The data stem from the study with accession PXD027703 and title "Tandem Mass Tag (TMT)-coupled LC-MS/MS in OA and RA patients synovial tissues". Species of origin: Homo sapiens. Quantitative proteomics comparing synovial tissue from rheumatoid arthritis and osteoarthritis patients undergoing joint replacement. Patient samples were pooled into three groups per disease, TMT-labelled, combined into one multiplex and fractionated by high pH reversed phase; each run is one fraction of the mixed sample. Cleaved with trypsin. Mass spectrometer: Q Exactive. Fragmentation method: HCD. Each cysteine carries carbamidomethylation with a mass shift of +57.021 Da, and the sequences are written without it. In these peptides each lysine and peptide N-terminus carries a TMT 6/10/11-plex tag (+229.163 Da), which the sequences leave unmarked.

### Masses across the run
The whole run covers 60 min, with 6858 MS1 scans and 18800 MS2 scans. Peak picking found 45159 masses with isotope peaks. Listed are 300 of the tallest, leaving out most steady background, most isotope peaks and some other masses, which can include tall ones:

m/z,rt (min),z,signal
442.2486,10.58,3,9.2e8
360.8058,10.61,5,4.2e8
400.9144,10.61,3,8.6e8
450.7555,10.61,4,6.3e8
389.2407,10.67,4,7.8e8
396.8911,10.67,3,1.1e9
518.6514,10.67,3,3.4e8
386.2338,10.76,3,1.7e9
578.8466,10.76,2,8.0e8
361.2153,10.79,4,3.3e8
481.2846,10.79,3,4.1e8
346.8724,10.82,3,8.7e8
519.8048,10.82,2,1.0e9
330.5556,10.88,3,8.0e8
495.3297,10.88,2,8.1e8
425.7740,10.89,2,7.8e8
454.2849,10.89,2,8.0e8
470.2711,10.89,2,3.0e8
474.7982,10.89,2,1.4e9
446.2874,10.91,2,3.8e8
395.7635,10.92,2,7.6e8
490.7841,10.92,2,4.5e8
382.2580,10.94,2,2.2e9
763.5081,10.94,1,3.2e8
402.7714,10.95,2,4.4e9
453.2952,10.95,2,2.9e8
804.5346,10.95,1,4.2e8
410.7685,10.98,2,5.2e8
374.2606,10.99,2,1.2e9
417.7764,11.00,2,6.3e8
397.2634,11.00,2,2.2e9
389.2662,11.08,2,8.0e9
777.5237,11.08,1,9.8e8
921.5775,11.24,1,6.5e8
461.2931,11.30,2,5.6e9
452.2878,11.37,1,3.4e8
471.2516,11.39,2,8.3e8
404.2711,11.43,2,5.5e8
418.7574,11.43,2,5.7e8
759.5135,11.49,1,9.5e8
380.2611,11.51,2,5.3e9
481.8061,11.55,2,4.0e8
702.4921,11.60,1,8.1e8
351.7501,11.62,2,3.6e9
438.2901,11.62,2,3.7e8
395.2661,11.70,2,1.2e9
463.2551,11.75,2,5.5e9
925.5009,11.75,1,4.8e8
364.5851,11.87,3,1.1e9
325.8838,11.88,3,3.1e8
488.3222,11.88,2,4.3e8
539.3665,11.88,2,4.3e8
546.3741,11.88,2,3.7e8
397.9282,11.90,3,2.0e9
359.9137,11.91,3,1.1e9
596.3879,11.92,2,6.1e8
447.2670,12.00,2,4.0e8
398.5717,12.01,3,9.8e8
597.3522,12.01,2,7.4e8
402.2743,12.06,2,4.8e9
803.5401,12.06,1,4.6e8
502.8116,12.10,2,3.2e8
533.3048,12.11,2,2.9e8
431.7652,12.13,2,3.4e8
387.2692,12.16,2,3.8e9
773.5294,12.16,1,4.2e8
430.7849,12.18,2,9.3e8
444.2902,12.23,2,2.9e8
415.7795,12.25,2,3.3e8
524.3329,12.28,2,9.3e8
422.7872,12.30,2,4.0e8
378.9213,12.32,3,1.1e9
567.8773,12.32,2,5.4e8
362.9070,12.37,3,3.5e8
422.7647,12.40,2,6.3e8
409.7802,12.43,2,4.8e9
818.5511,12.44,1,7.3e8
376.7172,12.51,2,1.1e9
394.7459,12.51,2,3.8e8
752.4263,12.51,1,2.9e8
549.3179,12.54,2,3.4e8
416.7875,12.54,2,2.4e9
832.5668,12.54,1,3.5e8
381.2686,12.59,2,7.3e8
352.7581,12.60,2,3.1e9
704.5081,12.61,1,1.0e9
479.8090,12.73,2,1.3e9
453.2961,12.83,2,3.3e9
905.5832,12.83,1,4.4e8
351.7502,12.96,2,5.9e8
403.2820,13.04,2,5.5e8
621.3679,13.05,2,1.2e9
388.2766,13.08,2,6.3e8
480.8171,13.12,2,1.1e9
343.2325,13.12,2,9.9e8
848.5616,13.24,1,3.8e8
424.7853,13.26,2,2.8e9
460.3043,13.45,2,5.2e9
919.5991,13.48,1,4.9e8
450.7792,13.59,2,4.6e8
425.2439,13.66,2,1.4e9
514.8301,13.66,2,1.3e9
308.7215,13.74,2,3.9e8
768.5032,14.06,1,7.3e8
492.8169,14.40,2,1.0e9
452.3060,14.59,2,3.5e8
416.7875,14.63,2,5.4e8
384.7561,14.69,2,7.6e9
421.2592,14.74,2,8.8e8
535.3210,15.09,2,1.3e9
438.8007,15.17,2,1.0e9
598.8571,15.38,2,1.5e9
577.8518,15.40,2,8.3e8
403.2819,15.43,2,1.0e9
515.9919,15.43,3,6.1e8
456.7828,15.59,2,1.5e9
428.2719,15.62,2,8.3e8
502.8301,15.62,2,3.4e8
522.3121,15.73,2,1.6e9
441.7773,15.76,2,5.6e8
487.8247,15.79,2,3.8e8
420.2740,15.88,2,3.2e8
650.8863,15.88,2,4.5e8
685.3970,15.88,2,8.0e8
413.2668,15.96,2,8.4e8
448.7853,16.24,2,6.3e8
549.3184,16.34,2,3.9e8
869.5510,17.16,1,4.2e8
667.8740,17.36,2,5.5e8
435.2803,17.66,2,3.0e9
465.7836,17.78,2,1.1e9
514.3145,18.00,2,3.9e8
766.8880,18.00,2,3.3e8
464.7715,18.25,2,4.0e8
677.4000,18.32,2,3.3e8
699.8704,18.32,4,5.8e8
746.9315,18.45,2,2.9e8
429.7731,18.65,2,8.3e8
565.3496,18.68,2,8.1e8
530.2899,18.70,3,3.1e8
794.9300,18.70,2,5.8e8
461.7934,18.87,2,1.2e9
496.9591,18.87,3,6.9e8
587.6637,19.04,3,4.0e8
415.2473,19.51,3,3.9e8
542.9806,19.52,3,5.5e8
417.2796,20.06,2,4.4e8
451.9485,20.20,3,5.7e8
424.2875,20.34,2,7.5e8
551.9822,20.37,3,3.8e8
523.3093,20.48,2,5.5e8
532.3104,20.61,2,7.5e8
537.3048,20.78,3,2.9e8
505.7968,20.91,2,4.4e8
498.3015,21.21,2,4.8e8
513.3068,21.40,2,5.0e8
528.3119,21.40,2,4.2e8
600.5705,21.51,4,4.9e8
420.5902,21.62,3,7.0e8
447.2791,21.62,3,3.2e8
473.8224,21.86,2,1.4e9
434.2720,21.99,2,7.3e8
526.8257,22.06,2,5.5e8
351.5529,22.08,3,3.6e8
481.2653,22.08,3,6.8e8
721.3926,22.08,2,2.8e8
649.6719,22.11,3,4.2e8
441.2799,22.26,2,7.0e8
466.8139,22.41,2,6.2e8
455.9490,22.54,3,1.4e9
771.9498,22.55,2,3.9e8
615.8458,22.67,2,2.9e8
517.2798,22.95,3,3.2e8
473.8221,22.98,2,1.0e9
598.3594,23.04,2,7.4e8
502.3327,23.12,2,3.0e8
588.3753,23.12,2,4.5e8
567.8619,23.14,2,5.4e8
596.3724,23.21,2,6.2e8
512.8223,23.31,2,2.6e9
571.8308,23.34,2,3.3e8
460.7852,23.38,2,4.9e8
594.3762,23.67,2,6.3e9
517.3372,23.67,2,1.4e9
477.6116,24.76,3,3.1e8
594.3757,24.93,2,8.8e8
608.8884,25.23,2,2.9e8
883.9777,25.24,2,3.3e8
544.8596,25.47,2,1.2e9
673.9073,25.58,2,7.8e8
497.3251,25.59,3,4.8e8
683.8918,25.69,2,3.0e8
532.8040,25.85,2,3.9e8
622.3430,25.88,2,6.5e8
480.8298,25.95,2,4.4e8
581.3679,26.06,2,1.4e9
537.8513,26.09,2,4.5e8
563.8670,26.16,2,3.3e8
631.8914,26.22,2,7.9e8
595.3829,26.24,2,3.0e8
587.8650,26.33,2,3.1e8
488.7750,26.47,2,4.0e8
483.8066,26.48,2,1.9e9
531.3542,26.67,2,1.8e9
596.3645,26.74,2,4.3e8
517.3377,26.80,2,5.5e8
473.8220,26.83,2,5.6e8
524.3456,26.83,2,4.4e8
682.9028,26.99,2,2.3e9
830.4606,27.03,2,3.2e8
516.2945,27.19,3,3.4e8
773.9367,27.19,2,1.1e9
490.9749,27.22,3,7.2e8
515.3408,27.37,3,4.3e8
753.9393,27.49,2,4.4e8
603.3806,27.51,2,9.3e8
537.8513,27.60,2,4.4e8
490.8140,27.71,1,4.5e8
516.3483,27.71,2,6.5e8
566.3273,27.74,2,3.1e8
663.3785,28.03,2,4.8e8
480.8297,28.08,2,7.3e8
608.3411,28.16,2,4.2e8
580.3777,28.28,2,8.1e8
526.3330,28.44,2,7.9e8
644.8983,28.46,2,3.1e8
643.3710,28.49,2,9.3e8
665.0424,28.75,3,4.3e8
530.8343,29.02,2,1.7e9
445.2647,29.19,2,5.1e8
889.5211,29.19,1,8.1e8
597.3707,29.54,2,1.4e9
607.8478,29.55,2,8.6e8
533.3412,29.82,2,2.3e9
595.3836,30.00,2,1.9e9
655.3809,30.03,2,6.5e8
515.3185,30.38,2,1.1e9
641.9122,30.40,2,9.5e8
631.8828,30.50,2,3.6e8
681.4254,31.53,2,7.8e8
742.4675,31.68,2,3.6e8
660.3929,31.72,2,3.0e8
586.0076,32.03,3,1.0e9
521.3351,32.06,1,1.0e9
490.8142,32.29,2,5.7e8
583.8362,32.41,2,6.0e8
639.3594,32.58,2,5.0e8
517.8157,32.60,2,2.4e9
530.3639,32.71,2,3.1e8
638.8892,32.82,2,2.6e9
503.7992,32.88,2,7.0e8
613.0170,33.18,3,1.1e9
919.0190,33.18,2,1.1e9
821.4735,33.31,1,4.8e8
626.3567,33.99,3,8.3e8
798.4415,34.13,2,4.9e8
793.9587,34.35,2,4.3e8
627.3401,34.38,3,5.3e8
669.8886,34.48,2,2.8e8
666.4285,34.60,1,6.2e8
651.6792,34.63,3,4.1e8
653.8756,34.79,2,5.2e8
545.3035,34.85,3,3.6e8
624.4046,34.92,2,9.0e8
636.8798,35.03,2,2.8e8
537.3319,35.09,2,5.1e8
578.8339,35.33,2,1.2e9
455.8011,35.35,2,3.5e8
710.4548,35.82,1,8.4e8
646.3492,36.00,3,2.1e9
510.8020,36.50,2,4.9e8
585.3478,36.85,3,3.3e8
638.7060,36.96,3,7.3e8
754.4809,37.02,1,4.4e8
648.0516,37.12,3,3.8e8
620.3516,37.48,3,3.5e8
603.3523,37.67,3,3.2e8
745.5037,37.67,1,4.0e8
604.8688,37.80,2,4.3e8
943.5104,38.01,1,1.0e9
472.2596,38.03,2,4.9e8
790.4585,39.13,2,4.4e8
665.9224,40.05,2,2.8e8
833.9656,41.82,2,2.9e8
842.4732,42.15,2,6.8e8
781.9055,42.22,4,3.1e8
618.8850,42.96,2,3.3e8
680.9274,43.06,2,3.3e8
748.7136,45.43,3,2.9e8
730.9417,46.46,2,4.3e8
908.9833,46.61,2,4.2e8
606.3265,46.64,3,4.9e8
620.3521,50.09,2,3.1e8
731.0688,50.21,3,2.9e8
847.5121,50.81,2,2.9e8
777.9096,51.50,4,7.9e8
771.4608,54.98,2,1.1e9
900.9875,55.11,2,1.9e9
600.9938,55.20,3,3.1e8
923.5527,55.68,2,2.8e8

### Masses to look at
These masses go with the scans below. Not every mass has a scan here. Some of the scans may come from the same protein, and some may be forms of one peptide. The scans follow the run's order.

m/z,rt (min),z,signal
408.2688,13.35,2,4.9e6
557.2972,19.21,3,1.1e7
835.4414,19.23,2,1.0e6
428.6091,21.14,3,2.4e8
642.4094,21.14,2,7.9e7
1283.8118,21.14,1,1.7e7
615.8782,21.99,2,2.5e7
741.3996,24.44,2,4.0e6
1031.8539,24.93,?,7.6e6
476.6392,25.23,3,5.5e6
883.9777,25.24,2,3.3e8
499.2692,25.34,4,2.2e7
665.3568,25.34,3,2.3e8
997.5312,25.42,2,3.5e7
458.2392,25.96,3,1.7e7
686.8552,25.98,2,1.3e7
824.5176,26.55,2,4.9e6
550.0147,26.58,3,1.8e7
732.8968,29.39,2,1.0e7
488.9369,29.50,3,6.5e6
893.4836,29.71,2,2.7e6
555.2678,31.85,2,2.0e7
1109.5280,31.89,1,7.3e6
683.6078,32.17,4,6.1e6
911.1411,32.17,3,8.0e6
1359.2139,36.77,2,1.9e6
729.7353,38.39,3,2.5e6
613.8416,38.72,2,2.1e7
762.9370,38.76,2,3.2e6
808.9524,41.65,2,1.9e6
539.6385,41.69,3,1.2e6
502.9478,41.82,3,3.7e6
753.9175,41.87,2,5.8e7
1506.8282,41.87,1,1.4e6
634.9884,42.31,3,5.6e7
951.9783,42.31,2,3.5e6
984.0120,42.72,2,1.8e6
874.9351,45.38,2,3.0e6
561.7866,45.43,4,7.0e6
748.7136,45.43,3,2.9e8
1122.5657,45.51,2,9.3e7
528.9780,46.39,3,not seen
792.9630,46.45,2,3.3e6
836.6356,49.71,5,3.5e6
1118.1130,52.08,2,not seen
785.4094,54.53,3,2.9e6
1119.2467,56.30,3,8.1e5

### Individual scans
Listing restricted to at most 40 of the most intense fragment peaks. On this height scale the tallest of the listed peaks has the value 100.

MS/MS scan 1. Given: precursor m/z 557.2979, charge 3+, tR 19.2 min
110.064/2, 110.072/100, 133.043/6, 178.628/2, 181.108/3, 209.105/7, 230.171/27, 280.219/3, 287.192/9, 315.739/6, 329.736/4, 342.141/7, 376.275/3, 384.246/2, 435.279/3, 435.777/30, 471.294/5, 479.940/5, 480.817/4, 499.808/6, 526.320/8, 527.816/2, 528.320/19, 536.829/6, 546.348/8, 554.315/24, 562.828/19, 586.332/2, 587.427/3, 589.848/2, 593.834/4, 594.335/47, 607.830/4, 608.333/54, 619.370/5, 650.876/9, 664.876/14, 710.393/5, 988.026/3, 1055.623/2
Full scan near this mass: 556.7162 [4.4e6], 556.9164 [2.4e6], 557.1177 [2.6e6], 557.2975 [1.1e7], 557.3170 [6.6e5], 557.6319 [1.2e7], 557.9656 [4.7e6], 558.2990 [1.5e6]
Sequences that fit: {"KAPDAGGCLHAD": "99%"}
Ions assigned: imm. H at 110.072; imm. C(cam) at 133.043; internal-HA-CO at 181.108; internal-HA at 209.105; tag ion at 230.171; b2(2+) at 329.736; y3 at 342.141; b4(2+) at 435.777; b5(2+) at 471.294; b6(2+) at 499.808; b7(2+) at 528.320; b1 at 587.427; b8(2+) at 608.333; b9(2+) at 664.876; b7 at 1055.623

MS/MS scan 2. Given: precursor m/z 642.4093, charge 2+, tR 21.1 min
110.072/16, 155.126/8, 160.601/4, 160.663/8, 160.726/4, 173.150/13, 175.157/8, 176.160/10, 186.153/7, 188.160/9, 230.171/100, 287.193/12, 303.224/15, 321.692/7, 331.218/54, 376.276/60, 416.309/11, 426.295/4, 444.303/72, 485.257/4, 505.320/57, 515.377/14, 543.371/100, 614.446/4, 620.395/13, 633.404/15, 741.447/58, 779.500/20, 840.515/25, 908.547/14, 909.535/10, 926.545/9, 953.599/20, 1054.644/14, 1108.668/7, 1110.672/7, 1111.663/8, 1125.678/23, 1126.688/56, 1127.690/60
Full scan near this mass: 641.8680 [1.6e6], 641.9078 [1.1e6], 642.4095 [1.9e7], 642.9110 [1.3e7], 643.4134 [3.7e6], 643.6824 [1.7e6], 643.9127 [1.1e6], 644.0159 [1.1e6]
Sequences that fit: {"TLVVHEK": "95%"}
Ions assigned: imm. H at 110.072; tag ion at 230.171; a1 at 303.224; b1 at 331.218; y1 at 376.276; a2 at 416.309; b2-H2O at 426.295; b2 at 444.303; y2 at 505.320; a3 at 515.377; b3 at 543.371; prec-H2O(2+) at 633.404; y4 at 741.447; b5 at 779.500; y5 at 840.515; b6 at 908.547; y6 at 953.599

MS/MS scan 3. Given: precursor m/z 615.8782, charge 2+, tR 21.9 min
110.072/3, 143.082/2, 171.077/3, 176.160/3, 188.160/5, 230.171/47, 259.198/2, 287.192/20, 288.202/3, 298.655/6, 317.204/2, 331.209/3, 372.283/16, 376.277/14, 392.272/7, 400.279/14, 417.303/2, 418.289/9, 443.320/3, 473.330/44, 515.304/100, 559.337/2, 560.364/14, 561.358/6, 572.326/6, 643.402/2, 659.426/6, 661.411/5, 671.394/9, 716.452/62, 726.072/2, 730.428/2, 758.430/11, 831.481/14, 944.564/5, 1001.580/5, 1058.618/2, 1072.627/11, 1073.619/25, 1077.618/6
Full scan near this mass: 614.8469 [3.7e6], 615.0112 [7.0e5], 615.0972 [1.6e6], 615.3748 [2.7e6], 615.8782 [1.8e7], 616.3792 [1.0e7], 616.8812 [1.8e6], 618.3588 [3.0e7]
Sequences that fit: {"GIN[+0.9840]GVSPK": "99%"}
Ions assigned: tag ion at 230.171; a1 at 259.198; b1 at 287.192; a2 at 372.283; y1 at 376.277; b2 at 400.279; y2 at 473.330; b3 at 515.304; y3 at 560.364; b4 at 572.326; a5 at 643.402; y4 at 659.426; b5 at 671.394; y5 at 716.452; a6 at 730.428; b6 at 758.430; y6 at 831.481; y7 at 944.564

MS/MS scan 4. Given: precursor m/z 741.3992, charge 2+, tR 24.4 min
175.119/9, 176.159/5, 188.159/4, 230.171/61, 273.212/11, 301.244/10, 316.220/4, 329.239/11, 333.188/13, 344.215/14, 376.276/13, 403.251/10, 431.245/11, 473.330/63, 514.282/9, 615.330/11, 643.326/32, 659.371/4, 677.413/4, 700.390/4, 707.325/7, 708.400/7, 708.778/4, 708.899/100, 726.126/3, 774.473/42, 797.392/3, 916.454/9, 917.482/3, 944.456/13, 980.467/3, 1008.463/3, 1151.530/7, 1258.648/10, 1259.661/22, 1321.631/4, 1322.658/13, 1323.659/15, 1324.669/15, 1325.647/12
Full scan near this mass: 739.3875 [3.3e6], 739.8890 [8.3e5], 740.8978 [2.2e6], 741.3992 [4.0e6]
Sequences that fit: {"NSM[+15.9949]EPGFPK with an M+1 precursor": "99%"}
Ions assigned: tag ion at 230.171; a1 at 316.220; b1 at 344.215; y1 at 376.276; a2 at 403.251; b2 at 431.245; y2 at 473.330; b3-CH4SO at 514.282; b4-CH4SO at 643.326; y4 at 677.413; b4 at 707.325; prec-CH4SO(2+) at 708.899; y5 at 774.473; a7 at 980.467; b7 at 1008.463

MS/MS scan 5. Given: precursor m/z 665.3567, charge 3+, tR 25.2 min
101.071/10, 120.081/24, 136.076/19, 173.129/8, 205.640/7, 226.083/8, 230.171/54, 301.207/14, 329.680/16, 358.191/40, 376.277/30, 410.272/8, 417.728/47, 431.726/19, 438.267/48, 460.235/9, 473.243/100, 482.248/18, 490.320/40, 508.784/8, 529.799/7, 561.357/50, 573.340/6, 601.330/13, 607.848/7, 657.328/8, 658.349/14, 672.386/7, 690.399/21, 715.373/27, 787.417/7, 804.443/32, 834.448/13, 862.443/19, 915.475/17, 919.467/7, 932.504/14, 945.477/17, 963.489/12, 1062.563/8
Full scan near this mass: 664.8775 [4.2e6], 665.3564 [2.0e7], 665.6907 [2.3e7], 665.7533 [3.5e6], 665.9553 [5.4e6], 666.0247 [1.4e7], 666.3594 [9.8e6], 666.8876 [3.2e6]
Sequences that fit: {"AHYGGFTVQNEANK": "99%"}
Ions assigned: imm. Q at 101.071; imm. F at 120.081; imm. Y at 136.076; tag ion at 230.171; b1 at 301.207; b4(2+) at 329.680; b5(2+) at 358.191; y1 at 376.277; a2 at 410.272; b6(2+) at 431.726; b2 at 438.267; b7-H2O(2+) at 473.243; b7(2+) at 482.248; y2 at 490.320; y3 at 561.357; a3 at 573.340; b3 at 601.330; b4 at 658.349; y4-H2O at 672.386; y4 at 690.399; b5 at 715.373; y5-NH3 at 787.417; y5 at 804.443; a6 at 834.448; b6 at 862.443; y6-NH3 at 915.475; y6 at 932.504; b7-H2O at 945.477; b7 at 963.489; b8 at 1062.563

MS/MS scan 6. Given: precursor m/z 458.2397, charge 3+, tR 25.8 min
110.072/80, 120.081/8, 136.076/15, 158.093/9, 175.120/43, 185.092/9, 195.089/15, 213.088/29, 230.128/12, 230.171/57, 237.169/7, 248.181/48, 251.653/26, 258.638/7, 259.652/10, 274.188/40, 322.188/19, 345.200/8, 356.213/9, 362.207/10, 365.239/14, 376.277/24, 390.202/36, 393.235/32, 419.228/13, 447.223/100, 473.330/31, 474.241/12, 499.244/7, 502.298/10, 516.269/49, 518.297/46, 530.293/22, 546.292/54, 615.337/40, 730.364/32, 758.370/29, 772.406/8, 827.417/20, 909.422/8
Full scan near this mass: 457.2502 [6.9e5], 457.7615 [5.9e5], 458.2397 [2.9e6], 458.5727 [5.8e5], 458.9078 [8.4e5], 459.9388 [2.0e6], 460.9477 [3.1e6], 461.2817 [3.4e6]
Sequences that fit: {"CGVPDVGHFR": "99%"}
Ions assigned: imm. H at 110.072; imm. F at 120.081; y1-NH3 at 158.093; y1 at 175.120; internal-PD-CO at 185.092; internal-GH at 195.089; internal-PD at 213.088; y3(2+) at 230.128; tag ion at 230.171; y4(2+) at 258.638; y2 at 322.188; a1 at 362.207; b1 at 390.202; a2 at 419.228; b2 at 447.223; y4-NH3 at 499.244; y4 at 516.269; a3 at 518.297; b3 at 546.292; y5 at 615.337; y6 at 730.364; b5 at 758.370; y7 at 827.417

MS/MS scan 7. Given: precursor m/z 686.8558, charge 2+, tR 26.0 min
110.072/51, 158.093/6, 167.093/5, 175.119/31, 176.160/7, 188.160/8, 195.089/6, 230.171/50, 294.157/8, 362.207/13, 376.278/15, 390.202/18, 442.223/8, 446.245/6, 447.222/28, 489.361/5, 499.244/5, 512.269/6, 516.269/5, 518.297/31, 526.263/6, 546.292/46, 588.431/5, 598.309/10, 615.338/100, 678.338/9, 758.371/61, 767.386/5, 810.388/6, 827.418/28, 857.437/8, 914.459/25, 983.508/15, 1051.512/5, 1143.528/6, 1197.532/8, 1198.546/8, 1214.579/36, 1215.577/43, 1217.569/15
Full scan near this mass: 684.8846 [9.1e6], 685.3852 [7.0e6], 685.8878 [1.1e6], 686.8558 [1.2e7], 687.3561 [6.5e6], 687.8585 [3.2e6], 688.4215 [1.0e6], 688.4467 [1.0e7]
The same neutral mass as scan 6, at another charge and at about the same time. The peaks in common include scan 6's b1, b2, b3, b5, y1, y4, y5 and y7.
Sequences that fit: {"CGVPDVGHFR": "99%"}
Ions assigned: imm. H at 110.072; y1-NH3 at 158.093; internal-GH-CO at 167.093; y1 at 175.119; internal-GH at 195.089; tag ion at 230.171; internal-VGH at 294.157; a1 at 362.207; b1 at 390.202; y3-NH3 at 442.223; b2 at 447.222; y4-NH3 at 499.244; y4 at 516.269; a3 at 518.297; b8(2+) at 526.263; b3 at 546.292; y5-NH3 at 598.309; y5 at 615.338; prec-NH3(2+) at 678.338; b5 at 758.371; y7-NH3 at 810.388; y7 at 827.418; b6 at 857.437; b7 at 914.459; y9 at 983.508; b8 at 1051.512

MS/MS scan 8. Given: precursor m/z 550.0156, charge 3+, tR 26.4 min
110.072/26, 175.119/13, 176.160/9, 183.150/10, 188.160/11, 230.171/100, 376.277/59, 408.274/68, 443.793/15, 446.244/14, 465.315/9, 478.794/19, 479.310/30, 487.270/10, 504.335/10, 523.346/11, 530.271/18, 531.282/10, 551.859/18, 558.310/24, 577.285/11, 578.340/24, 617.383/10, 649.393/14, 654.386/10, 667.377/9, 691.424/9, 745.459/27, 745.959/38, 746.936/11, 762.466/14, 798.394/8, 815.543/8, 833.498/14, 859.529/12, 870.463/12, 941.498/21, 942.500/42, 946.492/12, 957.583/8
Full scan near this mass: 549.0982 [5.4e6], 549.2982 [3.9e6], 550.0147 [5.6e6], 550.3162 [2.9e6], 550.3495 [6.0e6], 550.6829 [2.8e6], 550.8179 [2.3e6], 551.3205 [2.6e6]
Sequences that fit: {"KIDAAISDK": "99%"}
Ions assigned: tag ion at 230.171; y1 at 376.277; b3(2+) at 408.274; b4(2+) at 443.793; b5(2+) at 479.310; y3 at 578.340; y4 at 691.424; y5 at 762.466; b3 at 815.543; y6 at 833.498

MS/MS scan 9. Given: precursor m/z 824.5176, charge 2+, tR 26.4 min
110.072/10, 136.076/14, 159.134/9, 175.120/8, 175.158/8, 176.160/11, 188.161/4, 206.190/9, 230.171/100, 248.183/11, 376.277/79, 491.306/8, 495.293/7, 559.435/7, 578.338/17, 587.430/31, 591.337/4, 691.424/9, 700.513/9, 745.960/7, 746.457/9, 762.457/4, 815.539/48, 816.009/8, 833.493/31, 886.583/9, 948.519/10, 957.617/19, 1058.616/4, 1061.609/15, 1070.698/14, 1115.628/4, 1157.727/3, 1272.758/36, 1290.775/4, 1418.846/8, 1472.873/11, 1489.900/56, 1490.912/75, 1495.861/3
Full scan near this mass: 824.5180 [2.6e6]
The same neutral mass as scan 8, in a different charge state and at about the same time. The peaks in common include that scan's b3, y1, y3, y4, y5 and y6.
Sequences that fit: {"KIDAAISDK": "99%"}
Ions assigned: tag ion at 230.171; y1 at 376.277; y2 at 491.306; a1 at 559.435; y3 at 578.338; b1 at 587.430; y4 at 691.424; b2 at 700.513; y5 at 762.457; b3 at 815.539; prec-NH3(2+) at 816.009; y6 at 833.493; b4 at 886.583; y7 at 948.519; b5 at 957.617; y8 at 1061.609; b6 at 1070.698; b7 at 1157.727; b8 at 1272.758

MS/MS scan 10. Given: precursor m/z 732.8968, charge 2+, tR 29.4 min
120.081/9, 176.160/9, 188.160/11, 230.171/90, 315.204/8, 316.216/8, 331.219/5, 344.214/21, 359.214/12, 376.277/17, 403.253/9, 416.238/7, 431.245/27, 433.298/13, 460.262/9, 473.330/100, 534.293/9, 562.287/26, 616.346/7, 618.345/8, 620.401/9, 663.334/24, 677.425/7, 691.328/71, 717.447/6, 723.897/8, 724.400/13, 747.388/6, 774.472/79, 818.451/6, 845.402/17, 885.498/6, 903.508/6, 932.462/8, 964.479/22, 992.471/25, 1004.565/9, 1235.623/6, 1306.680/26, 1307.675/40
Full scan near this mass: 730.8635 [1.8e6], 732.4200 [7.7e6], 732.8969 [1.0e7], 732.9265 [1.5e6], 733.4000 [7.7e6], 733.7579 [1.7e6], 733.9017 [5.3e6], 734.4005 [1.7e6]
Sequences that fit: {"NSMEPGFPK": "90%"}
Ions assigned: imm. F at 120.081; tag ion at 230.171; a1 at 316.216; b1 at 344.214; y1 at 376.277; a2 at 403.253; b2 at 431.245; y2 at 473.330; a3 at 534.293; b3 at 562.287; y3 at 620.401; a4 at 663.334; y4 at 677.425; b4 at 691.328; prec-H2O(2+) at 723.897; prec-H2O(2+) M+1 at 724.400; y5 at 774.472; b6 at 845.402; y6-H2O at 885.498; y6 at 903.508; a7 at 964.479; b7 at 992.471

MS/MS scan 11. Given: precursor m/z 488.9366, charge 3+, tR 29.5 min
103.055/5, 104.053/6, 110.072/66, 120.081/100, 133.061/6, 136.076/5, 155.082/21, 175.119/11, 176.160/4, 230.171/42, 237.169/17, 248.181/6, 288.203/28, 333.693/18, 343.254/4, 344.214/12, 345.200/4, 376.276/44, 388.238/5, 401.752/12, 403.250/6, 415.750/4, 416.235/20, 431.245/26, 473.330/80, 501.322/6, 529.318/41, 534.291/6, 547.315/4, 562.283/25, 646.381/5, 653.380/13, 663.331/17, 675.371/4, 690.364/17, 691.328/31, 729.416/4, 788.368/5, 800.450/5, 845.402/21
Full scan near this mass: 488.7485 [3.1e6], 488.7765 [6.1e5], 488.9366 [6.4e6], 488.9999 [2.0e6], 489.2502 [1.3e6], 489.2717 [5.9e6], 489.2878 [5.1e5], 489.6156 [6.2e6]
The same neutral mass as scan 10, at another charge and at about the same time. The peaks in common include scan 10's b1, b2, b3, b4, b6, y1 and y2.
Sequences that fit: {"NSMEPGFPK": "99%"}
Ions assigned: imm. M at 104.053; imm. F at 120.081; internal-PG at 155.082; tag ion at 230.171; y2(2+) at 237.169; b1 at 344.214; y1 at 376.276; a2 at 403.250; b2 at 431.245; y2 at 473.330; a3 at 534.291; b3 at 562.283; a4 at 663.331; b4 at 691.328; b6 at 845.402

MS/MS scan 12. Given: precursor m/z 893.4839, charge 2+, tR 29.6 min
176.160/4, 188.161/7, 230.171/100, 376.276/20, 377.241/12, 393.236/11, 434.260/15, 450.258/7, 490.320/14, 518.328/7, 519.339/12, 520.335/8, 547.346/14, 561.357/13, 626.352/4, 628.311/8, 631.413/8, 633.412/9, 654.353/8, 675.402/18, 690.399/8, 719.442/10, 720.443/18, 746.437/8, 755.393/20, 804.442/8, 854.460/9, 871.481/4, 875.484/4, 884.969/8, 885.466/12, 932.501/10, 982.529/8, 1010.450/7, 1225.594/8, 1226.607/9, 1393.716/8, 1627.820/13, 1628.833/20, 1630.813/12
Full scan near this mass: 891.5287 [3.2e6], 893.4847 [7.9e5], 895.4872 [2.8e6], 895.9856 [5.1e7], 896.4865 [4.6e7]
Compared with scan 5, this peptide measures about 208.10 Da lighter. Shared peaks include scan 5's y1, y2, y3, y4, y5 and y6. Moved by the same mass: scan 5's b3 to 393.236 (b1 here), b4 to 450.258 (b2 here), b6 to 654.353 (b4 here), b7 to 755.393 (b5 here), b8 to 854.460 (b6 here).
Sequences that fit: {"YGGFTVQNEANK": "99%"}
Ions assigned: tag ion at 230.171; y1 at 376.276; b1 at 393.236; b2 at 450.258; y2 at 490.320; y3 at 561.357; a4 at 626.352; b4 at 654.353; y4 at 690.399; b5 at 755.393; y5 at 804.442; b6 at 854.460; prec-NH3(2+) at 884.969; prec-NH3(2+) M+1 at 885.466; y6 at 932.501; b7 at 982.529; b9 at 1225.594; b9 M+1 at 1226.607; y11 at 1393.716

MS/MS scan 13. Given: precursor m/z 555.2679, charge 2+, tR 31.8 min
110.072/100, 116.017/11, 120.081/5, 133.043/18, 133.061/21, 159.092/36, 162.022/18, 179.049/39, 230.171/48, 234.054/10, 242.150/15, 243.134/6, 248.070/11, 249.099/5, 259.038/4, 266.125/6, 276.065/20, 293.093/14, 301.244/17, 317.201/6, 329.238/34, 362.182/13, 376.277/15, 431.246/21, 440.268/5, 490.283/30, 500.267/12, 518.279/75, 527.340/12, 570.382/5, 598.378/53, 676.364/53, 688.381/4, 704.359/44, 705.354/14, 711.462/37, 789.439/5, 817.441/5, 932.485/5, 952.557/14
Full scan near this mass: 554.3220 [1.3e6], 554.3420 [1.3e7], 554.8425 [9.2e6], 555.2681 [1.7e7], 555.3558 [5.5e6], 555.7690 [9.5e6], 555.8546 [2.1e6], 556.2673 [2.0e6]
Sequences that fit: {"SNSWLNC": "99%"}
Ions assigned: imm. C(cam) at 133.043; imm. W at 159.092; y1 at 179.049; tag ion at 230.171; y2-NH3 at 276.065; y2 at 293.093; b1 at 317.201; b2 at 431.246; a3 at 490.283; b3-H2O at 500.267; b3 at 518.279; a4 at 676.364; b4 at 704.359; b5 at 817.441

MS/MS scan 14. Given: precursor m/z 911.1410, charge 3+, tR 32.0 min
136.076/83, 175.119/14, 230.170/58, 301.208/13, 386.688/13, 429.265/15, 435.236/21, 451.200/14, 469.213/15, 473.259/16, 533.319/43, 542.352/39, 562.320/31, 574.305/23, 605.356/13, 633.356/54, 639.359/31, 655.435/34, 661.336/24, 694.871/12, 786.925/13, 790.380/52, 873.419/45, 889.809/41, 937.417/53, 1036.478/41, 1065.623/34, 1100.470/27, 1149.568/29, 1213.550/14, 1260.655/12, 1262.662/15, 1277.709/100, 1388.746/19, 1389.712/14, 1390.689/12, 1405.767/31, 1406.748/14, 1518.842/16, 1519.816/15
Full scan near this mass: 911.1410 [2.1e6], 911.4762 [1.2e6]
Sequences that fit: {"GGETSEM[+15.9949]YLIQPDSSVKPYR": "99%"}
Ions assigned: imm. Y at 136.076; y1 at 175.119; tag ion at 230.170; y3 at 435.236; b3 at 473.259; y7(2+) at 533.319; b4 at 574.305; y9(2+) at 639.359; b5 at 661.336; y10-NH3(2+) at 694.871; b6 at 790.380; b7-CH4SO at 873.419; prec-CH4SO(3+) at 889.809; b7 at 937.417; b8-CH4SO at 1036.478; y7 at 1065.623; b8 at 1100.470; b9-CH4SO at 1149.568; b9 at 1213.550; y9 at 1277.709; y10-NH3 at 1388.746; y10 at 1405.767; y11 at 1518.842

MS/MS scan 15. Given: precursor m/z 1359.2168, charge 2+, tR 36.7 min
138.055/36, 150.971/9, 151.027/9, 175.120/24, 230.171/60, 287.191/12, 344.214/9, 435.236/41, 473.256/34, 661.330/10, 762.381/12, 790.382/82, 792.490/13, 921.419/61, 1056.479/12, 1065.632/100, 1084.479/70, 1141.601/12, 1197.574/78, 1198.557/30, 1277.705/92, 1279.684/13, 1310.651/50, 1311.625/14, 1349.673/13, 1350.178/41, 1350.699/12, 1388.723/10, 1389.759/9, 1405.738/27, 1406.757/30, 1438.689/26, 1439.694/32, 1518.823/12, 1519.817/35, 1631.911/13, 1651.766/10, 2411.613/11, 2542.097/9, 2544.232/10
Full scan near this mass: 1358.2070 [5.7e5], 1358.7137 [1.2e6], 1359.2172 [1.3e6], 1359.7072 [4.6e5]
Sequences that fit: {"GGETSEMYLIQPDSSVKPYR with an M+2 precursor": "90%", "GGETSEMYLIQ[+0.9840]PDSSVKPYR with an M+1 precursor": "10%"}
The extra dalton could be deamidation or an isotope peak.
Ions assigned (best match): y1 at 175.120; tag ion at 230.171; b1 at 287.191; b2 at 344.214; y3 at 435.236; b3 at 473.256; b5 at 661.330; a6 at 762.381; b6 at 790.382; y4 at 792.490; b7 at 921.419; y7 at 1065.632; b8 at 1084.479; b9 at 1197.574; y9 at 1277.705; b10 at 1310.651; prec-NH3(2+) at 1349.673; prec-NH3(2+) M+1 at 1350.178; y10-NH3 at 1388.723; y10 at 1405.738; b11 at 1438.689; b11 M+1 at 1439.694; y11 at 1518.823; y11 M+1 at 1519.817; y12 at 1631.911

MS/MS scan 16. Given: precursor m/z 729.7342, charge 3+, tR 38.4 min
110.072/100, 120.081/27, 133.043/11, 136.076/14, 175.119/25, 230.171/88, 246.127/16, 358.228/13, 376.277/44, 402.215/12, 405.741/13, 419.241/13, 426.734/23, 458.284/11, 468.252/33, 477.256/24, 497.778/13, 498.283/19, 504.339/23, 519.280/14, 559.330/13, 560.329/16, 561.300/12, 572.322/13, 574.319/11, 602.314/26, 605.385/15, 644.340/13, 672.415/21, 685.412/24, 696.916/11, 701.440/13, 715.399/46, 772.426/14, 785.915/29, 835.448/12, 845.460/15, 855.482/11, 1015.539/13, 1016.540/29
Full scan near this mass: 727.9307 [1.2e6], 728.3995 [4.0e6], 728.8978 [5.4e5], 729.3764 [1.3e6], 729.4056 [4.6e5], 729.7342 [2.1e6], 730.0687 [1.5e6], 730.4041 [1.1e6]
Sequences that fit: {"VEADKYEYNVVPFR": "90%"}
Ions assigned: imm. F at 120.081; imm. Y at 136.076; y1 at 175.119; tag ion at 230.171; y3-NH3 at 402.215; y3 at 419.241; b2 at 458.284; b6-NH3(2+) at 574.319; b4 at 644.340; y10(2+) at 772.426; b9(2+) at 785.915; b10(2+) at 835.448

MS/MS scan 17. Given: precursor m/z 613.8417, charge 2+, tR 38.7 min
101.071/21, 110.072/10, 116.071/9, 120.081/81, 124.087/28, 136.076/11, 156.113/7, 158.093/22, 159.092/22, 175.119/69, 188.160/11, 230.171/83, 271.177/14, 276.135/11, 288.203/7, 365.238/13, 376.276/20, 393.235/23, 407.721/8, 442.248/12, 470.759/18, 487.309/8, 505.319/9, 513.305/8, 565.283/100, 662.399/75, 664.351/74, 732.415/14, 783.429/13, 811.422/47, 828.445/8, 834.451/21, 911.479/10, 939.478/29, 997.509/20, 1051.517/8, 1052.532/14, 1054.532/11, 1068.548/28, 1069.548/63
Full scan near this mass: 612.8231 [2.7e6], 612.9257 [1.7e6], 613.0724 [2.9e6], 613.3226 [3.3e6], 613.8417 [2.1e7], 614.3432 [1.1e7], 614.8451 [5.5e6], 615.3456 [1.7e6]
Sequences that fit: {"YGDVFQIR": "99%"}
Ions assigned: imm. Q at 101.071; imm. F at 120.081; imm. Y at 136.076; y1-NH3 at 158.093; y1 at 175.119; tag ion at 230.171; y2-NH3 at 271.177; internal-FQ at 276.135; y2 at 288.203; a1 at 365.238; b1 at 393.235; b3 at 565.283; y5 at 662.399; b4 at 664.351; a5 at 783.429; b5 at 811.422; y7 at 834.451; a6 at 911.479; b6 at 939.478

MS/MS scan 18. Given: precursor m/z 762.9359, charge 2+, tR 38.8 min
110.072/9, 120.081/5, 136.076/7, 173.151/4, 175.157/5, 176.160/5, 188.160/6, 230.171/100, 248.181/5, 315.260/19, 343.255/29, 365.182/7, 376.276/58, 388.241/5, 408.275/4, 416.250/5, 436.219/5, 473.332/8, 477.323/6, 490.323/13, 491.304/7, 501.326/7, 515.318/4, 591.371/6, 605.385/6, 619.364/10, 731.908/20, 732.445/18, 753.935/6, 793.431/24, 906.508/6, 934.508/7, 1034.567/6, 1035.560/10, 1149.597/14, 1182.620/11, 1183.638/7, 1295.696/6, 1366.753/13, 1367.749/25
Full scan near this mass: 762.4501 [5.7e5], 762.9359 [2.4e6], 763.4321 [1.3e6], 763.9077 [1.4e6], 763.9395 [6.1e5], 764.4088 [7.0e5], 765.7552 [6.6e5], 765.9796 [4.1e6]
Sequences that fit: {"LFTSDLQDK": "99%"}
Ions assigned: imm. F at 120.081; tag ion at 230.171; a1 at 315.260; b1 at 343.255; y1 at 376.276; b2 at 490.323; y2 at 491.304; b3 at 591.371; y3 at 619.364; y4 at 732.445; prec-H2O(2+) at 753.935; b5 at 793.431; b6 at 906.508; y6 at 934.508; b7 at 1034.567; y7 at 1035.560; b8 at 1149.597; y8 at 1182.620

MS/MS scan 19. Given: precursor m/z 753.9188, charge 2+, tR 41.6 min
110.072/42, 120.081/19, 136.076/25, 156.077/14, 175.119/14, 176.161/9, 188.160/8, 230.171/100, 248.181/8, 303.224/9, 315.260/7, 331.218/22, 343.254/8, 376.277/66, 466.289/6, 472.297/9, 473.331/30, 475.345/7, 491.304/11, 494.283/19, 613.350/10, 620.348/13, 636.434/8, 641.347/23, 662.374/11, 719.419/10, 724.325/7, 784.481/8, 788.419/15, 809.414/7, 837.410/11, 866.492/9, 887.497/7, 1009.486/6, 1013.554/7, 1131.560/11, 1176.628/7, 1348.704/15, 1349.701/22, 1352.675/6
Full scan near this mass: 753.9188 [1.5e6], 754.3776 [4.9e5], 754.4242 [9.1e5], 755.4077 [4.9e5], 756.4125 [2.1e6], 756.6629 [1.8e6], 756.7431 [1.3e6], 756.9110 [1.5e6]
Sequences that fit: {"TYFFVEDK": "99%"}
Ions assigned: imm. F at 120.081; imm. Y at 136.076; tag ion at 230.171; a1 at 303.224; b1 at 331.218; y1 at 376.277; a2 at 466.289; y2 at 491.304; b2 at 494.283; a3 at 613.350; y3 at 620.348; b3 at 641.347; y4 at 719.419; b4 at 788.419; y5 at 866.492; b5 at 887.497; y6 at 1013.554; b7 at 1131.560; y7 at 1176.628

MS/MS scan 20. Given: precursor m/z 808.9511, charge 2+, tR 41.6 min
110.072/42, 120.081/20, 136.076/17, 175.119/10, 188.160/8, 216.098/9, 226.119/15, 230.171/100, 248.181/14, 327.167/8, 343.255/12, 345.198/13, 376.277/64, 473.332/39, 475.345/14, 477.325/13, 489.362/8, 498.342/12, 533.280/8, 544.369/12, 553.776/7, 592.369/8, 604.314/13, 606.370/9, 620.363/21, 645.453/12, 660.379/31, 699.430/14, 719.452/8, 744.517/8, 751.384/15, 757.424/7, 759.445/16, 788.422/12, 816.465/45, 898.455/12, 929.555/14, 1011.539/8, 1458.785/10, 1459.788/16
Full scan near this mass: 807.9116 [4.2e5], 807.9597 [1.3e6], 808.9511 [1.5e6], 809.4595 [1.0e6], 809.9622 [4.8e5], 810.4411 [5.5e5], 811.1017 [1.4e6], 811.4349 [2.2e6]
Sequences that fit: {"DTSAFFLETK": "99%"}
Ions assigned: imm. F at 120.081; tag ion at 230.171; b1 at 345.198; y1 at 376.277; y2 at 477.325; b3 at 533.280; b4 at 604.314; y3 at 606.370; y4 at 719.452; b5 at 751.384; b6 at 898.455; b7 at 1011.539

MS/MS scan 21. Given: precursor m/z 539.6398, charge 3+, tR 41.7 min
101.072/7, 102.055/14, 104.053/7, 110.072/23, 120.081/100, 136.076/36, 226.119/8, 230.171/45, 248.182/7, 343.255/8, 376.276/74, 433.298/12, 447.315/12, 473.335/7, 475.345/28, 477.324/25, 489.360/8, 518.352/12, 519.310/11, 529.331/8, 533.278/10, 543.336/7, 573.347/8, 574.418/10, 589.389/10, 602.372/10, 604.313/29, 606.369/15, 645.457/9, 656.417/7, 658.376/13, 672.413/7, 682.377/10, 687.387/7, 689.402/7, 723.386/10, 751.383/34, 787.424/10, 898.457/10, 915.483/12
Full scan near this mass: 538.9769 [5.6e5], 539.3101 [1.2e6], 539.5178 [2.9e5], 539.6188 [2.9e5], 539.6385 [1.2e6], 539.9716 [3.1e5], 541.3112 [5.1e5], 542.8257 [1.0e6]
The same neutral mass as scan 20, in a different charge state and at about the same time. Shared peaks include scan 20's b3, b4, b5, b6, y1, y2 and y3.
Sequences that fit: {"DTSAFFLETK": "99%"}
Ions assigned: imm. E at 102.055; imm. F at 120.081; tag ion at 230.171; y1 at 376.276; y2 at 477.324; b3 at 533.278; b4 at 604.313; y3 at 606.369; a5 at 723.386; b5 at 751.383; b6 at 898.457

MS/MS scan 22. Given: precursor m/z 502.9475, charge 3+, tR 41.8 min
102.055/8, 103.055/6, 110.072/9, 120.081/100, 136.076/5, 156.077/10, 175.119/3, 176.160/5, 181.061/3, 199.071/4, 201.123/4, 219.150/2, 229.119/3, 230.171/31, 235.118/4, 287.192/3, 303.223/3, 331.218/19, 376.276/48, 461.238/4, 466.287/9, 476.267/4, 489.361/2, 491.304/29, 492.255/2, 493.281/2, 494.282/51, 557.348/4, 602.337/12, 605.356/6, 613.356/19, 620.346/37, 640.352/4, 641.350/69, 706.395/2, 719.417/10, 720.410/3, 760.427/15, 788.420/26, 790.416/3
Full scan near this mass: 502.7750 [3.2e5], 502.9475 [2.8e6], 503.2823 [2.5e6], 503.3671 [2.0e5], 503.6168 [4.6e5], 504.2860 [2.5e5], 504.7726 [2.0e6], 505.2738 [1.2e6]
The same neutral mass as scan 19, at another charge and at about the same time. Shared peaks include that scan's b1, b2, b3, b4, y1, y2, y3 and y4.
Sequences that fit: {"TYFFVEDK": "99%"}
Ions assigned: imm. E at 102.055; imm. F at 120.081; imm. Y at 136.076; internal-VE-CO at 201.123; internal-VE at 229.119; tag ion at 230.171; a1 at 303.223; b1 at 331.218; y1 at 376.276; a2 at 466.287; b2-H2O at 476.267; y2 at 491.304; b2 at 494.282; y3-H2O at 602.337; a3 at 613.356; y3 at 620.346; b3 at 641.350; y4 at 719.417; a4 at 760.427; b4 at 788.420

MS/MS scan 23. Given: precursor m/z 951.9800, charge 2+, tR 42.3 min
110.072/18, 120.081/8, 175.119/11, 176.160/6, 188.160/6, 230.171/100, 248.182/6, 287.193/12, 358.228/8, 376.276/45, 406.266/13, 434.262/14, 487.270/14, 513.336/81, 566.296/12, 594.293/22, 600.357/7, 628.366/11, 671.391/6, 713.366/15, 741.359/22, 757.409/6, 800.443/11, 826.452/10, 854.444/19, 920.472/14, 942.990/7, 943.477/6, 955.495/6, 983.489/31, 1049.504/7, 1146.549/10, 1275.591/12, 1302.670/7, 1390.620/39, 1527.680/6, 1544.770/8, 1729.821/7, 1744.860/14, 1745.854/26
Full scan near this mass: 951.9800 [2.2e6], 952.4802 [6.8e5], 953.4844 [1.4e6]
Sequences that fit: {"GFCFLEYEDHK": "99%"}
Ions assigned: imm. H at 110.072; imm. F at 120.081; tag ion at 230.171; b1 at 287.193; y1 at 376.276; a2 at 406.266; b2 at 434.262; y2 at 513.336; a3 at 566.296; b3 at 594.293; y3 at 628.366; a4 at 713.366; b4 at 741.359; y4 at 757.409; a5 at 826.452; b5 at 854.444; y5 at 920.472; prec-NH3(2+) at 943.477; a6 at 955.495; b6 at 983.489; y6 at 1049.504; b7 at 1146.549; b8 at 1275.591; b9 at 1390.620; b10 at 1527.680

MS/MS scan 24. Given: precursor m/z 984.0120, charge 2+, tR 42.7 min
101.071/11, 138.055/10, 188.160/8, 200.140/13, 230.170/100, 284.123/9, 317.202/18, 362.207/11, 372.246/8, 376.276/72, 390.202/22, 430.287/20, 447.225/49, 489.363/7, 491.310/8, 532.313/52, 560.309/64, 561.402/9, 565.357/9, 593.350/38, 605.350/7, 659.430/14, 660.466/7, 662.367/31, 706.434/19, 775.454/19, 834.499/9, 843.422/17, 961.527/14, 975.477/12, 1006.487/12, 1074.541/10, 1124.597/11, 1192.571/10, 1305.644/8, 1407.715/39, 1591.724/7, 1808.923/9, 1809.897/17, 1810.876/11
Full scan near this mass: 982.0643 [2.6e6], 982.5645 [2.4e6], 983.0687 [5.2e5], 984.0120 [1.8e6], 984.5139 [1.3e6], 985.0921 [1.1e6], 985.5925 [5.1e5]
Sequences that fit: {"CGLPGEYWLGNDK": "99%"}
Ions assigned: tag ion at 230.170; internal-PGE at 284.123; a1 at 362.207; y1 at 376.276; b1 at 390.202; b2 at 447.225; y2 at 491.310; a3 at 532.313; b3 at 560.309; y3 at 605.350; y4 at 662.367; y5 at 775.454; b6 at 843.422; y6 at 961.527; b7 at 1006.487; y7 at 1124.597; b8 at 1192.571; b9 at 1305.644; y10 at 1407.715; b12 at 1591.724

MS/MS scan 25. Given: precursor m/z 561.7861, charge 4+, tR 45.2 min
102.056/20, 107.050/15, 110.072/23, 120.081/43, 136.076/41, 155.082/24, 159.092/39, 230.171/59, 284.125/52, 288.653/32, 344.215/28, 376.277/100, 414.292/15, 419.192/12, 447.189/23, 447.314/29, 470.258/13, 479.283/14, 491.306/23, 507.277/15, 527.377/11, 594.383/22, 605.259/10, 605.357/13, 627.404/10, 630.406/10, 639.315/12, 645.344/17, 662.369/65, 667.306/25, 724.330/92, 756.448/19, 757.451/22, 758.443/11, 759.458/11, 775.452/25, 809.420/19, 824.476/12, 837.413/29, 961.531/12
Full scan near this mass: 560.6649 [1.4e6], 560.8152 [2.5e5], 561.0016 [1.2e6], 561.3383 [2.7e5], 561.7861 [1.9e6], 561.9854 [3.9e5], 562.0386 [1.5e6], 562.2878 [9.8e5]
Relative to scan 24, the neutral mass is about 277.11 Da heavier. Shared peaks include that scan's y1, y2, y4, y5 and y6. Shifted by that mass: that scan's b1 to 667.306 (b3 here), b2 to 724.330 (b4 here), b3 to 837.413 (b5 here).
Sequences that fit: {"NYCGLPGEYWLGNDK": "99%"}
Ions assigned: imm. E at 102.056; imm. Y at 136.076; internal-PG at 155.082; imm. W at 159.092; tag ion at 230.171; internal-PGE at 284.125; b1 at 344.215; y1 at 376.277; internal-PGEY at 447.189; a2 at 479.283; y2 at 491.306; b2 at 507.277; a3 at 639.315; y4-NH3 at 645.344; y4 at 662.369; b3 at 667.306; b4 at 724.330; y5 at 775.452; a5 at 809.420; b5 at 837.413; y6 at 961.531

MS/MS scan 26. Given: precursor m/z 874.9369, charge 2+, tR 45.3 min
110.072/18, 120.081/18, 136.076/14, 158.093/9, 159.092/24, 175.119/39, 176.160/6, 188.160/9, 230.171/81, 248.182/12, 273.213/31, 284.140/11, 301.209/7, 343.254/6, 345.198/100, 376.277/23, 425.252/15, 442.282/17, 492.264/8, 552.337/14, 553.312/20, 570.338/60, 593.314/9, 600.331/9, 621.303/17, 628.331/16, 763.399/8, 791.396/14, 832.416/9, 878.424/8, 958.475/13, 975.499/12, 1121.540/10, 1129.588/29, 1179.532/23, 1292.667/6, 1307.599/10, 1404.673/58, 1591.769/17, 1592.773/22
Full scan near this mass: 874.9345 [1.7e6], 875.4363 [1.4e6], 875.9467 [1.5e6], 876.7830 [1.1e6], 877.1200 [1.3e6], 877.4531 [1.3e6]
Sequences that fit: {"DPWYSWDQPGLR": "99%"}
Ions assigned: imm. Y at 136.076; y1-NH3 at 158.093; imm. W at 159.092; y1 at 175.119; tag ion at 230.171; internal-PW at 284.140; b1 at 345.198; y4-NH3 at 425.252; y4 at 442.282; y5-NH3 at 553.312; y5 at 570.338; a3 at 600.331; b3 at 628.331; a4 at 763.399; b4 at 791.396; b5 at 878.424; y8 at 958.475; y9 at 1121.540; b7 at 1179.532; b8 at 1307.599; y11 at 1404.673

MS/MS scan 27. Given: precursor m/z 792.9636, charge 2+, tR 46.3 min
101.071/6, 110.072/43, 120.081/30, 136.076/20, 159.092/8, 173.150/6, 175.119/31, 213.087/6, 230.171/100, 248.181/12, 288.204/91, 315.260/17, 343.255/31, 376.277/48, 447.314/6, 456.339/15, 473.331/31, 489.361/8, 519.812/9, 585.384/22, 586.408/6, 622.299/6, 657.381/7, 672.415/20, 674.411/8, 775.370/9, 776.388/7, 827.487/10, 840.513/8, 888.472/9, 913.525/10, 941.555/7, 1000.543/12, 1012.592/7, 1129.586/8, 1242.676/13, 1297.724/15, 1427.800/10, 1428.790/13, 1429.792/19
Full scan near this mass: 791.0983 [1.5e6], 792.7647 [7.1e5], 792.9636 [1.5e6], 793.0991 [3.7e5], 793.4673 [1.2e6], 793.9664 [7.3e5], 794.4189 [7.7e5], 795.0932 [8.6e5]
Sequences that fit: {"LLESPATALGDIR": "99%"}
Ions assigned: y1 at 175.119; tag ion at 230.171; y2 at 288.204; a1 at 315.260; b1 at 343.255; b2 at 456.339; b3 at 585.384; b4 at 672.415; b6 at 840.513; b7 at 941.555; y10 at 1000.543; b8 at 1012.592; y11 at 1129.586; y12 at 1242.676; b11 at 1297.724

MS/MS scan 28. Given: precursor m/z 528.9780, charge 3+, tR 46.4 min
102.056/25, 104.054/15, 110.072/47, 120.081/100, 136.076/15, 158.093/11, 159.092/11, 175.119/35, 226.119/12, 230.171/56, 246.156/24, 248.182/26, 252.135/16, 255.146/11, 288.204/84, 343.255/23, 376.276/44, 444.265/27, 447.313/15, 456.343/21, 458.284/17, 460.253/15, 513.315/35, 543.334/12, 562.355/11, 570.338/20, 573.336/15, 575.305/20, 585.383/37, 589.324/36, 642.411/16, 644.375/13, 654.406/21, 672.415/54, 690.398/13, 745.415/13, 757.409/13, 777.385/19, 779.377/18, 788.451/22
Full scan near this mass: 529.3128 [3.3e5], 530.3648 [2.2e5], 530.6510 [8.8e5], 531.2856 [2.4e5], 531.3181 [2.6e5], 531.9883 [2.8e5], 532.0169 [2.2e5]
Same neutral mass as scan 27, in a different charge state and at about the same time. Recurring here: that scan's b1, b2, b3, b4, y1 and y2.
Sequences that fit: {"LLESPATALGDIR": "99%"}
Ions assigned: imm. E at 102.056; y1-NH3 at 158.093; y1 at 175.119; tag ion at 230.171; y2 at 288.204; b1 at 343.255; b2 at 456.343; y4 at 460.253; y5 at 573.336; b3 at 585.383; y6 at 644.375; b4-H2O at 654.406; b4 at 672.415; y7 at 745.415

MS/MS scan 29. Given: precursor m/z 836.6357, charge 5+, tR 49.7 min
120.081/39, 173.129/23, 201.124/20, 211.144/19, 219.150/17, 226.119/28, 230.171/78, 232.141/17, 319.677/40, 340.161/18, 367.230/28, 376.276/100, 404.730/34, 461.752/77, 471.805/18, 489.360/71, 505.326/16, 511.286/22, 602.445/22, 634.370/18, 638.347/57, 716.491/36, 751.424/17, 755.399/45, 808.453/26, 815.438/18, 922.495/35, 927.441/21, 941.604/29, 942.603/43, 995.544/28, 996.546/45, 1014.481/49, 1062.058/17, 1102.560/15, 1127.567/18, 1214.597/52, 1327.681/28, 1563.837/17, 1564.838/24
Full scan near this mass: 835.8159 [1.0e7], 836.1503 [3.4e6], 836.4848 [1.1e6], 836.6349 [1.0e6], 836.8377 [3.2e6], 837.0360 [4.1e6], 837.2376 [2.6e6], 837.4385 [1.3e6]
Sequences that fit: {"HVGDLGNVTADKDGVADVSIEDSVISLSGDHCIIGR": "90%"}
Ions assigned: internal-VT-CO at 173.129; internal-VT at 201.124; tag ion at 230.171; y2 at 232.141; b4(2+) at 319.677; b1 at 367.230; b6(2+) at 404.730; b7(2+) at 461.752; b8(2+) at 511.286; b4 at 638.347; b5 at 751.424; y6 at 755.399; b6 at 808.453; b7 at 922.495; y8 at 927.441; b16-H2O(2+) at 995.544; y9 at 1014.481; b17(2+) at 1062.058; y10 at 1127.567; y11 at 1214.597; y12 at 1327.681

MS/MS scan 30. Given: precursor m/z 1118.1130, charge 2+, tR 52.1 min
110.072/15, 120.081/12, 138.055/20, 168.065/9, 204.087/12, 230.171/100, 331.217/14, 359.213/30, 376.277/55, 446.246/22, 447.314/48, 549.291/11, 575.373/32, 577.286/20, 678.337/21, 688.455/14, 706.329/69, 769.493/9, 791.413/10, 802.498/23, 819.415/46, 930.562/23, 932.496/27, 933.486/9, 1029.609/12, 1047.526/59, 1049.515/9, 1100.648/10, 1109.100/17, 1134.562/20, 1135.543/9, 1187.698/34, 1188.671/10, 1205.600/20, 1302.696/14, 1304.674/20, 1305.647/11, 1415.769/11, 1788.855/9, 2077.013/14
Sequences that fit: {"ESMELLDSAVQNLQAK with an M+1 precursor": "99%"}
Ions assigned: tag ion at 230.171; a1 at 331.217; b1 at 359.213; y1 at 376.277; b2 at 446.246; y2 at 447.314; a3 at 549.291; y3 at 575.373; b3 at 577.286; a4 at 678.337; y4 at 688.455; b4 at 706.329; a5 at 791.413; y5 at 802.498; b5 at 819.415; y6 at 930.562; b6 at 932.496; b7 at 1047.526; prec-NH3(2+) at 1109.100; b8 at 1134.562; y9 at 1187.698; b9 at 1205.600; b10 at 1304.674

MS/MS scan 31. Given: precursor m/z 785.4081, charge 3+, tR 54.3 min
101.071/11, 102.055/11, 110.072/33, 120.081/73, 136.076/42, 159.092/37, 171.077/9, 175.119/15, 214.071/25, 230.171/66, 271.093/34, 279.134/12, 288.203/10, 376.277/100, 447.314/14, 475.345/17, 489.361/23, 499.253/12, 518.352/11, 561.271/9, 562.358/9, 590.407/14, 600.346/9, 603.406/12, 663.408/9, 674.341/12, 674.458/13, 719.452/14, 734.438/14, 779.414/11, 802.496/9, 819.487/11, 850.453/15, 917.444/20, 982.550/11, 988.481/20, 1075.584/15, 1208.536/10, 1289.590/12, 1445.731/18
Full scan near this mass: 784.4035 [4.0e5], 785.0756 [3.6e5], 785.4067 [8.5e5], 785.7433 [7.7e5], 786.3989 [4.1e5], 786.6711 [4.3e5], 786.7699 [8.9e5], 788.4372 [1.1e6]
Sequences that fit: {"EDSLQDAWDYVQAQVK with an M+1 precursor": "99%"}
Ions assigned: imm. Q at 101.071; imm. E at 102.055; imm. Y at 136.076; imm. W at 159.092; tag ion at 230.171; y1 at 376.277; y2 at 475.345; b3 at 561.271; y3 at 603.406; y5 at 802.496; b6 at 917.444; b7 at 988.481; b9 at 1289.590

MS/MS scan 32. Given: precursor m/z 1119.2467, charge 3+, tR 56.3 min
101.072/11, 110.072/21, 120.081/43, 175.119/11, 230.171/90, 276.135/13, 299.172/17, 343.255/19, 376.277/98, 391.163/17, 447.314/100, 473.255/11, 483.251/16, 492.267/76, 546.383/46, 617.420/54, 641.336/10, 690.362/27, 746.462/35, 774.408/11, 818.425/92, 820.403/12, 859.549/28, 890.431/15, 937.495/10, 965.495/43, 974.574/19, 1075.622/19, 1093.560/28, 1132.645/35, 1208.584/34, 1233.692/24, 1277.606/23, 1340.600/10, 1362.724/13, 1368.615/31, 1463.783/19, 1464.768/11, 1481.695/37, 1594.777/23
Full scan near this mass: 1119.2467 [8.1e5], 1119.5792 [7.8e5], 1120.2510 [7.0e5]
Sequences that fit: {"FDPTQFQDCIIQGLTETGTDLEAVAK": "99%"}
Ions assigned: imm. Q at 101.072; imm. F at 120.081; tag ion at 230.171; internal-QF at 276.135; internal-IQG at 299.172; y1 at 376.277; internal-FQD at 391.163; y2 at 447.314; b2 at 492.267; y3 at 546.383; y4 at 617.420; b4 at 690.362; y5 at 746.462; b5 at 818.425; y6 at 859.549; a6 at 937.495; b6 at 965.495; y7 at 974.574; y8 at 1075.622; b7 at 1093.560; y9 at 1132.645; b8 at 1208.584; y10 at 1233.692; y11 at 1362.724; b9 at 1368.615; y12 at 1463.783; b10 at 1481.695; b11 at 1594.777

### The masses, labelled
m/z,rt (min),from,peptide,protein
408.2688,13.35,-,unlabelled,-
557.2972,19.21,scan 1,KAPDAGGCLHAD,FGB
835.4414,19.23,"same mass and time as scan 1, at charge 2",KAPDAGGCLHAD,FGB
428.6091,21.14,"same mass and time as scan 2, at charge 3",TLVVHEK,SOD1
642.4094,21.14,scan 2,TLVVHEK,SOD1
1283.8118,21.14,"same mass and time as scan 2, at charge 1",TLVVHEK,SOD1
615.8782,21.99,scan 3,GIN[+0.9840]GVSPK,RPL7
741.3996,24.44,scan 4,NSM[+15.9949]EPGFPK with an M+1 precursor,MMP3
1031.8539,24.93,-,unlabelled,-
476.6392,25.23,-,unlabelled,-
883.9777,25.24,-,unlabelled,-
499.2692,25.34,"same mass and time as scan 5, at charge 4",AHYGGFTVQNEANK,FGB
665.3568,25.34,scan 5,AHYGGFTVQNEANK,FGB
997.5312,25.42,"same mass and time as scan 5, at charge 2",AHYGGFTVQNEANK,FGB
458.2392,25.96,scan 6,CGVPDVGHFR,MMP3
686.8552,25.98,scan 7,CGVPDVGHFR,MMP3
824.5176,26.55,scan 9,KIDAAISDK,MMP3
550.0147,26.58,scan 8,KIDAAISDK,MMP3
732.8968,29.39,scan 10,NSMEPGFPK,MMP3
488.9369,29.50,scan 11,NSMEPGFPK,MMP3
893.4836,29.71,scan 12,YGGFTVQNEANK,FGB
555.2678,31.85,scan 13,SNSWLNC,MMP3
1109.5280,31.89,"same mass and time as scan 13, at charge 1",SNSWLNC,MMP3
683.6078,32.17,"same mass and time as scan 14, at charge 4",GGETSEM[+15.9949]YLIQPDSSVKPYR,FGB
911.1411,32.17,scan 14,GGETSEM[+15.9949]YLIQPDSSVKPYR,FGB
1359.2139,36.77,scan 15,GGETSEMYLIQPDSSVKPYR with an M+2 precursor,FGB
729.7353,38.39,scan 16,VEADKYEYNVVPFR,CILP2
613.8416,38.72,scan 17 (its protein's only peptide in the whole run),YGDVFQIR,CYP1B1 (rests on one peptide)
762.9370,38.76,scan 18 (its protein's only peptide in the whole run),LFTSDLQDK,NUP37 (rests on one peptide)
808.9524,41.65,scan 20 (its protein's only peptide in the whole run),DTSAFFLETK,DOK2 (rests on one peptide)
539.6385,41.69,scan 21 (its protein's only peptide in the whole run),DTSAFFLETK,DOK2 (rests on one peptide)
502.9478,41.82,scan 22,TYFFVEDK,MMP3
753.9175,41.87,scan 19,TYFFVEDK,MMP3
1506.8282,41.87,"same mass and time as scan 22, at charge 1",TYFFVEDK,MMP3
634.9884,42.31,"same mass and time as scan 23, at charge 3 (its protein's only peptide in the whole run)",GFCFLEYEDHK,SYNCRIP (or a close relative) (rests on one peptide)
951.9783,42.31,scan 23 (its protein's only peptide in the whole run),GFCFLEYEDHK,SYNCRIP (or a close relative) (rests on one peptide)
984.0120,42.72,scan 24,CGLPGEYWLGNDK,FGB
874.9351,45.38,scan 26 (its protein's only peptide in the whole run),DPWYSWDQPGLR,NDUFB8 (rests on one peptide)
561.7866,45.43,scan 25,NYCGLPGEYWLGNDK,FGB
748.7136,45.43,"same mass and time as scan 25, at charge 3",NYCGLPGEYWLGNDK,FGB
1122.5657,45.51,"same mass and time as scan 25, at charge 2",NYCGLPGEYWLGNDK,FGB
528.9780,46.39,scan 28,LLESPATALGDIR,CILP2
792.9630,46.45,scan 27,LLESPATALGDIR,CILP2
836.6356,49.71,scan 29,HVGDLGNVTADKDGVADVSIEDSVISLSGDHCIIGR,SOD1
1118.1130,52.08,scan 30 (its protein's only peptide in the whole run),ESMELLDSAVQNLQAK with an M+1 precursor,CYP1B1 (rests on one peptide)
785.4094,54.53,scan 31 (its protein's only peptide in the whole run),EDSLQDAWDYVQAQVK with an M+1 precursor,CD82 (rests on one peptide)
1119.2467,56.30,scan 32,FDPTQFQDCIIQGLTETGTDLEAVAK,BZW1

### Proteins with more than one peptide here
- Scans 1, 5, 12, 14, 15, 24 and 25: 6 peptides of Fibrinogen beta chain (FGB, P02675). These scans cover residues 88-99, 248-267, 314-328 and 354-367 of its 491 residues.
- Scans 2 and 29: 2 peptides of Superoxide dismutase [Cu-Zn] (SOD1, P00441). These scans cover residues 81-123 of its 154 residues.
- Scans 4, 6, 7, 8, 9, 10, 11, 13, 19 and 22: 5 peptides of Stromelysin-1 (MMP3, P08254). These scans cover residues 92-101, 387-395, 400-407, 416-424 and 471-477 of its 477 residues.
- Scans 16, 27 and 28: 2 peptides of Cartilage intermediate layer protein 2 (CILP2, Q8IUL8). These scans cover residues 902-915 and 1118-1130 of its 1156 residues.
- Scans 17 and 30: 2 peptides of Cytochrome P450 1B1 (CYP1B1, Q16678). These scans cover residues 81-88 and 524-539 of its 543 residues.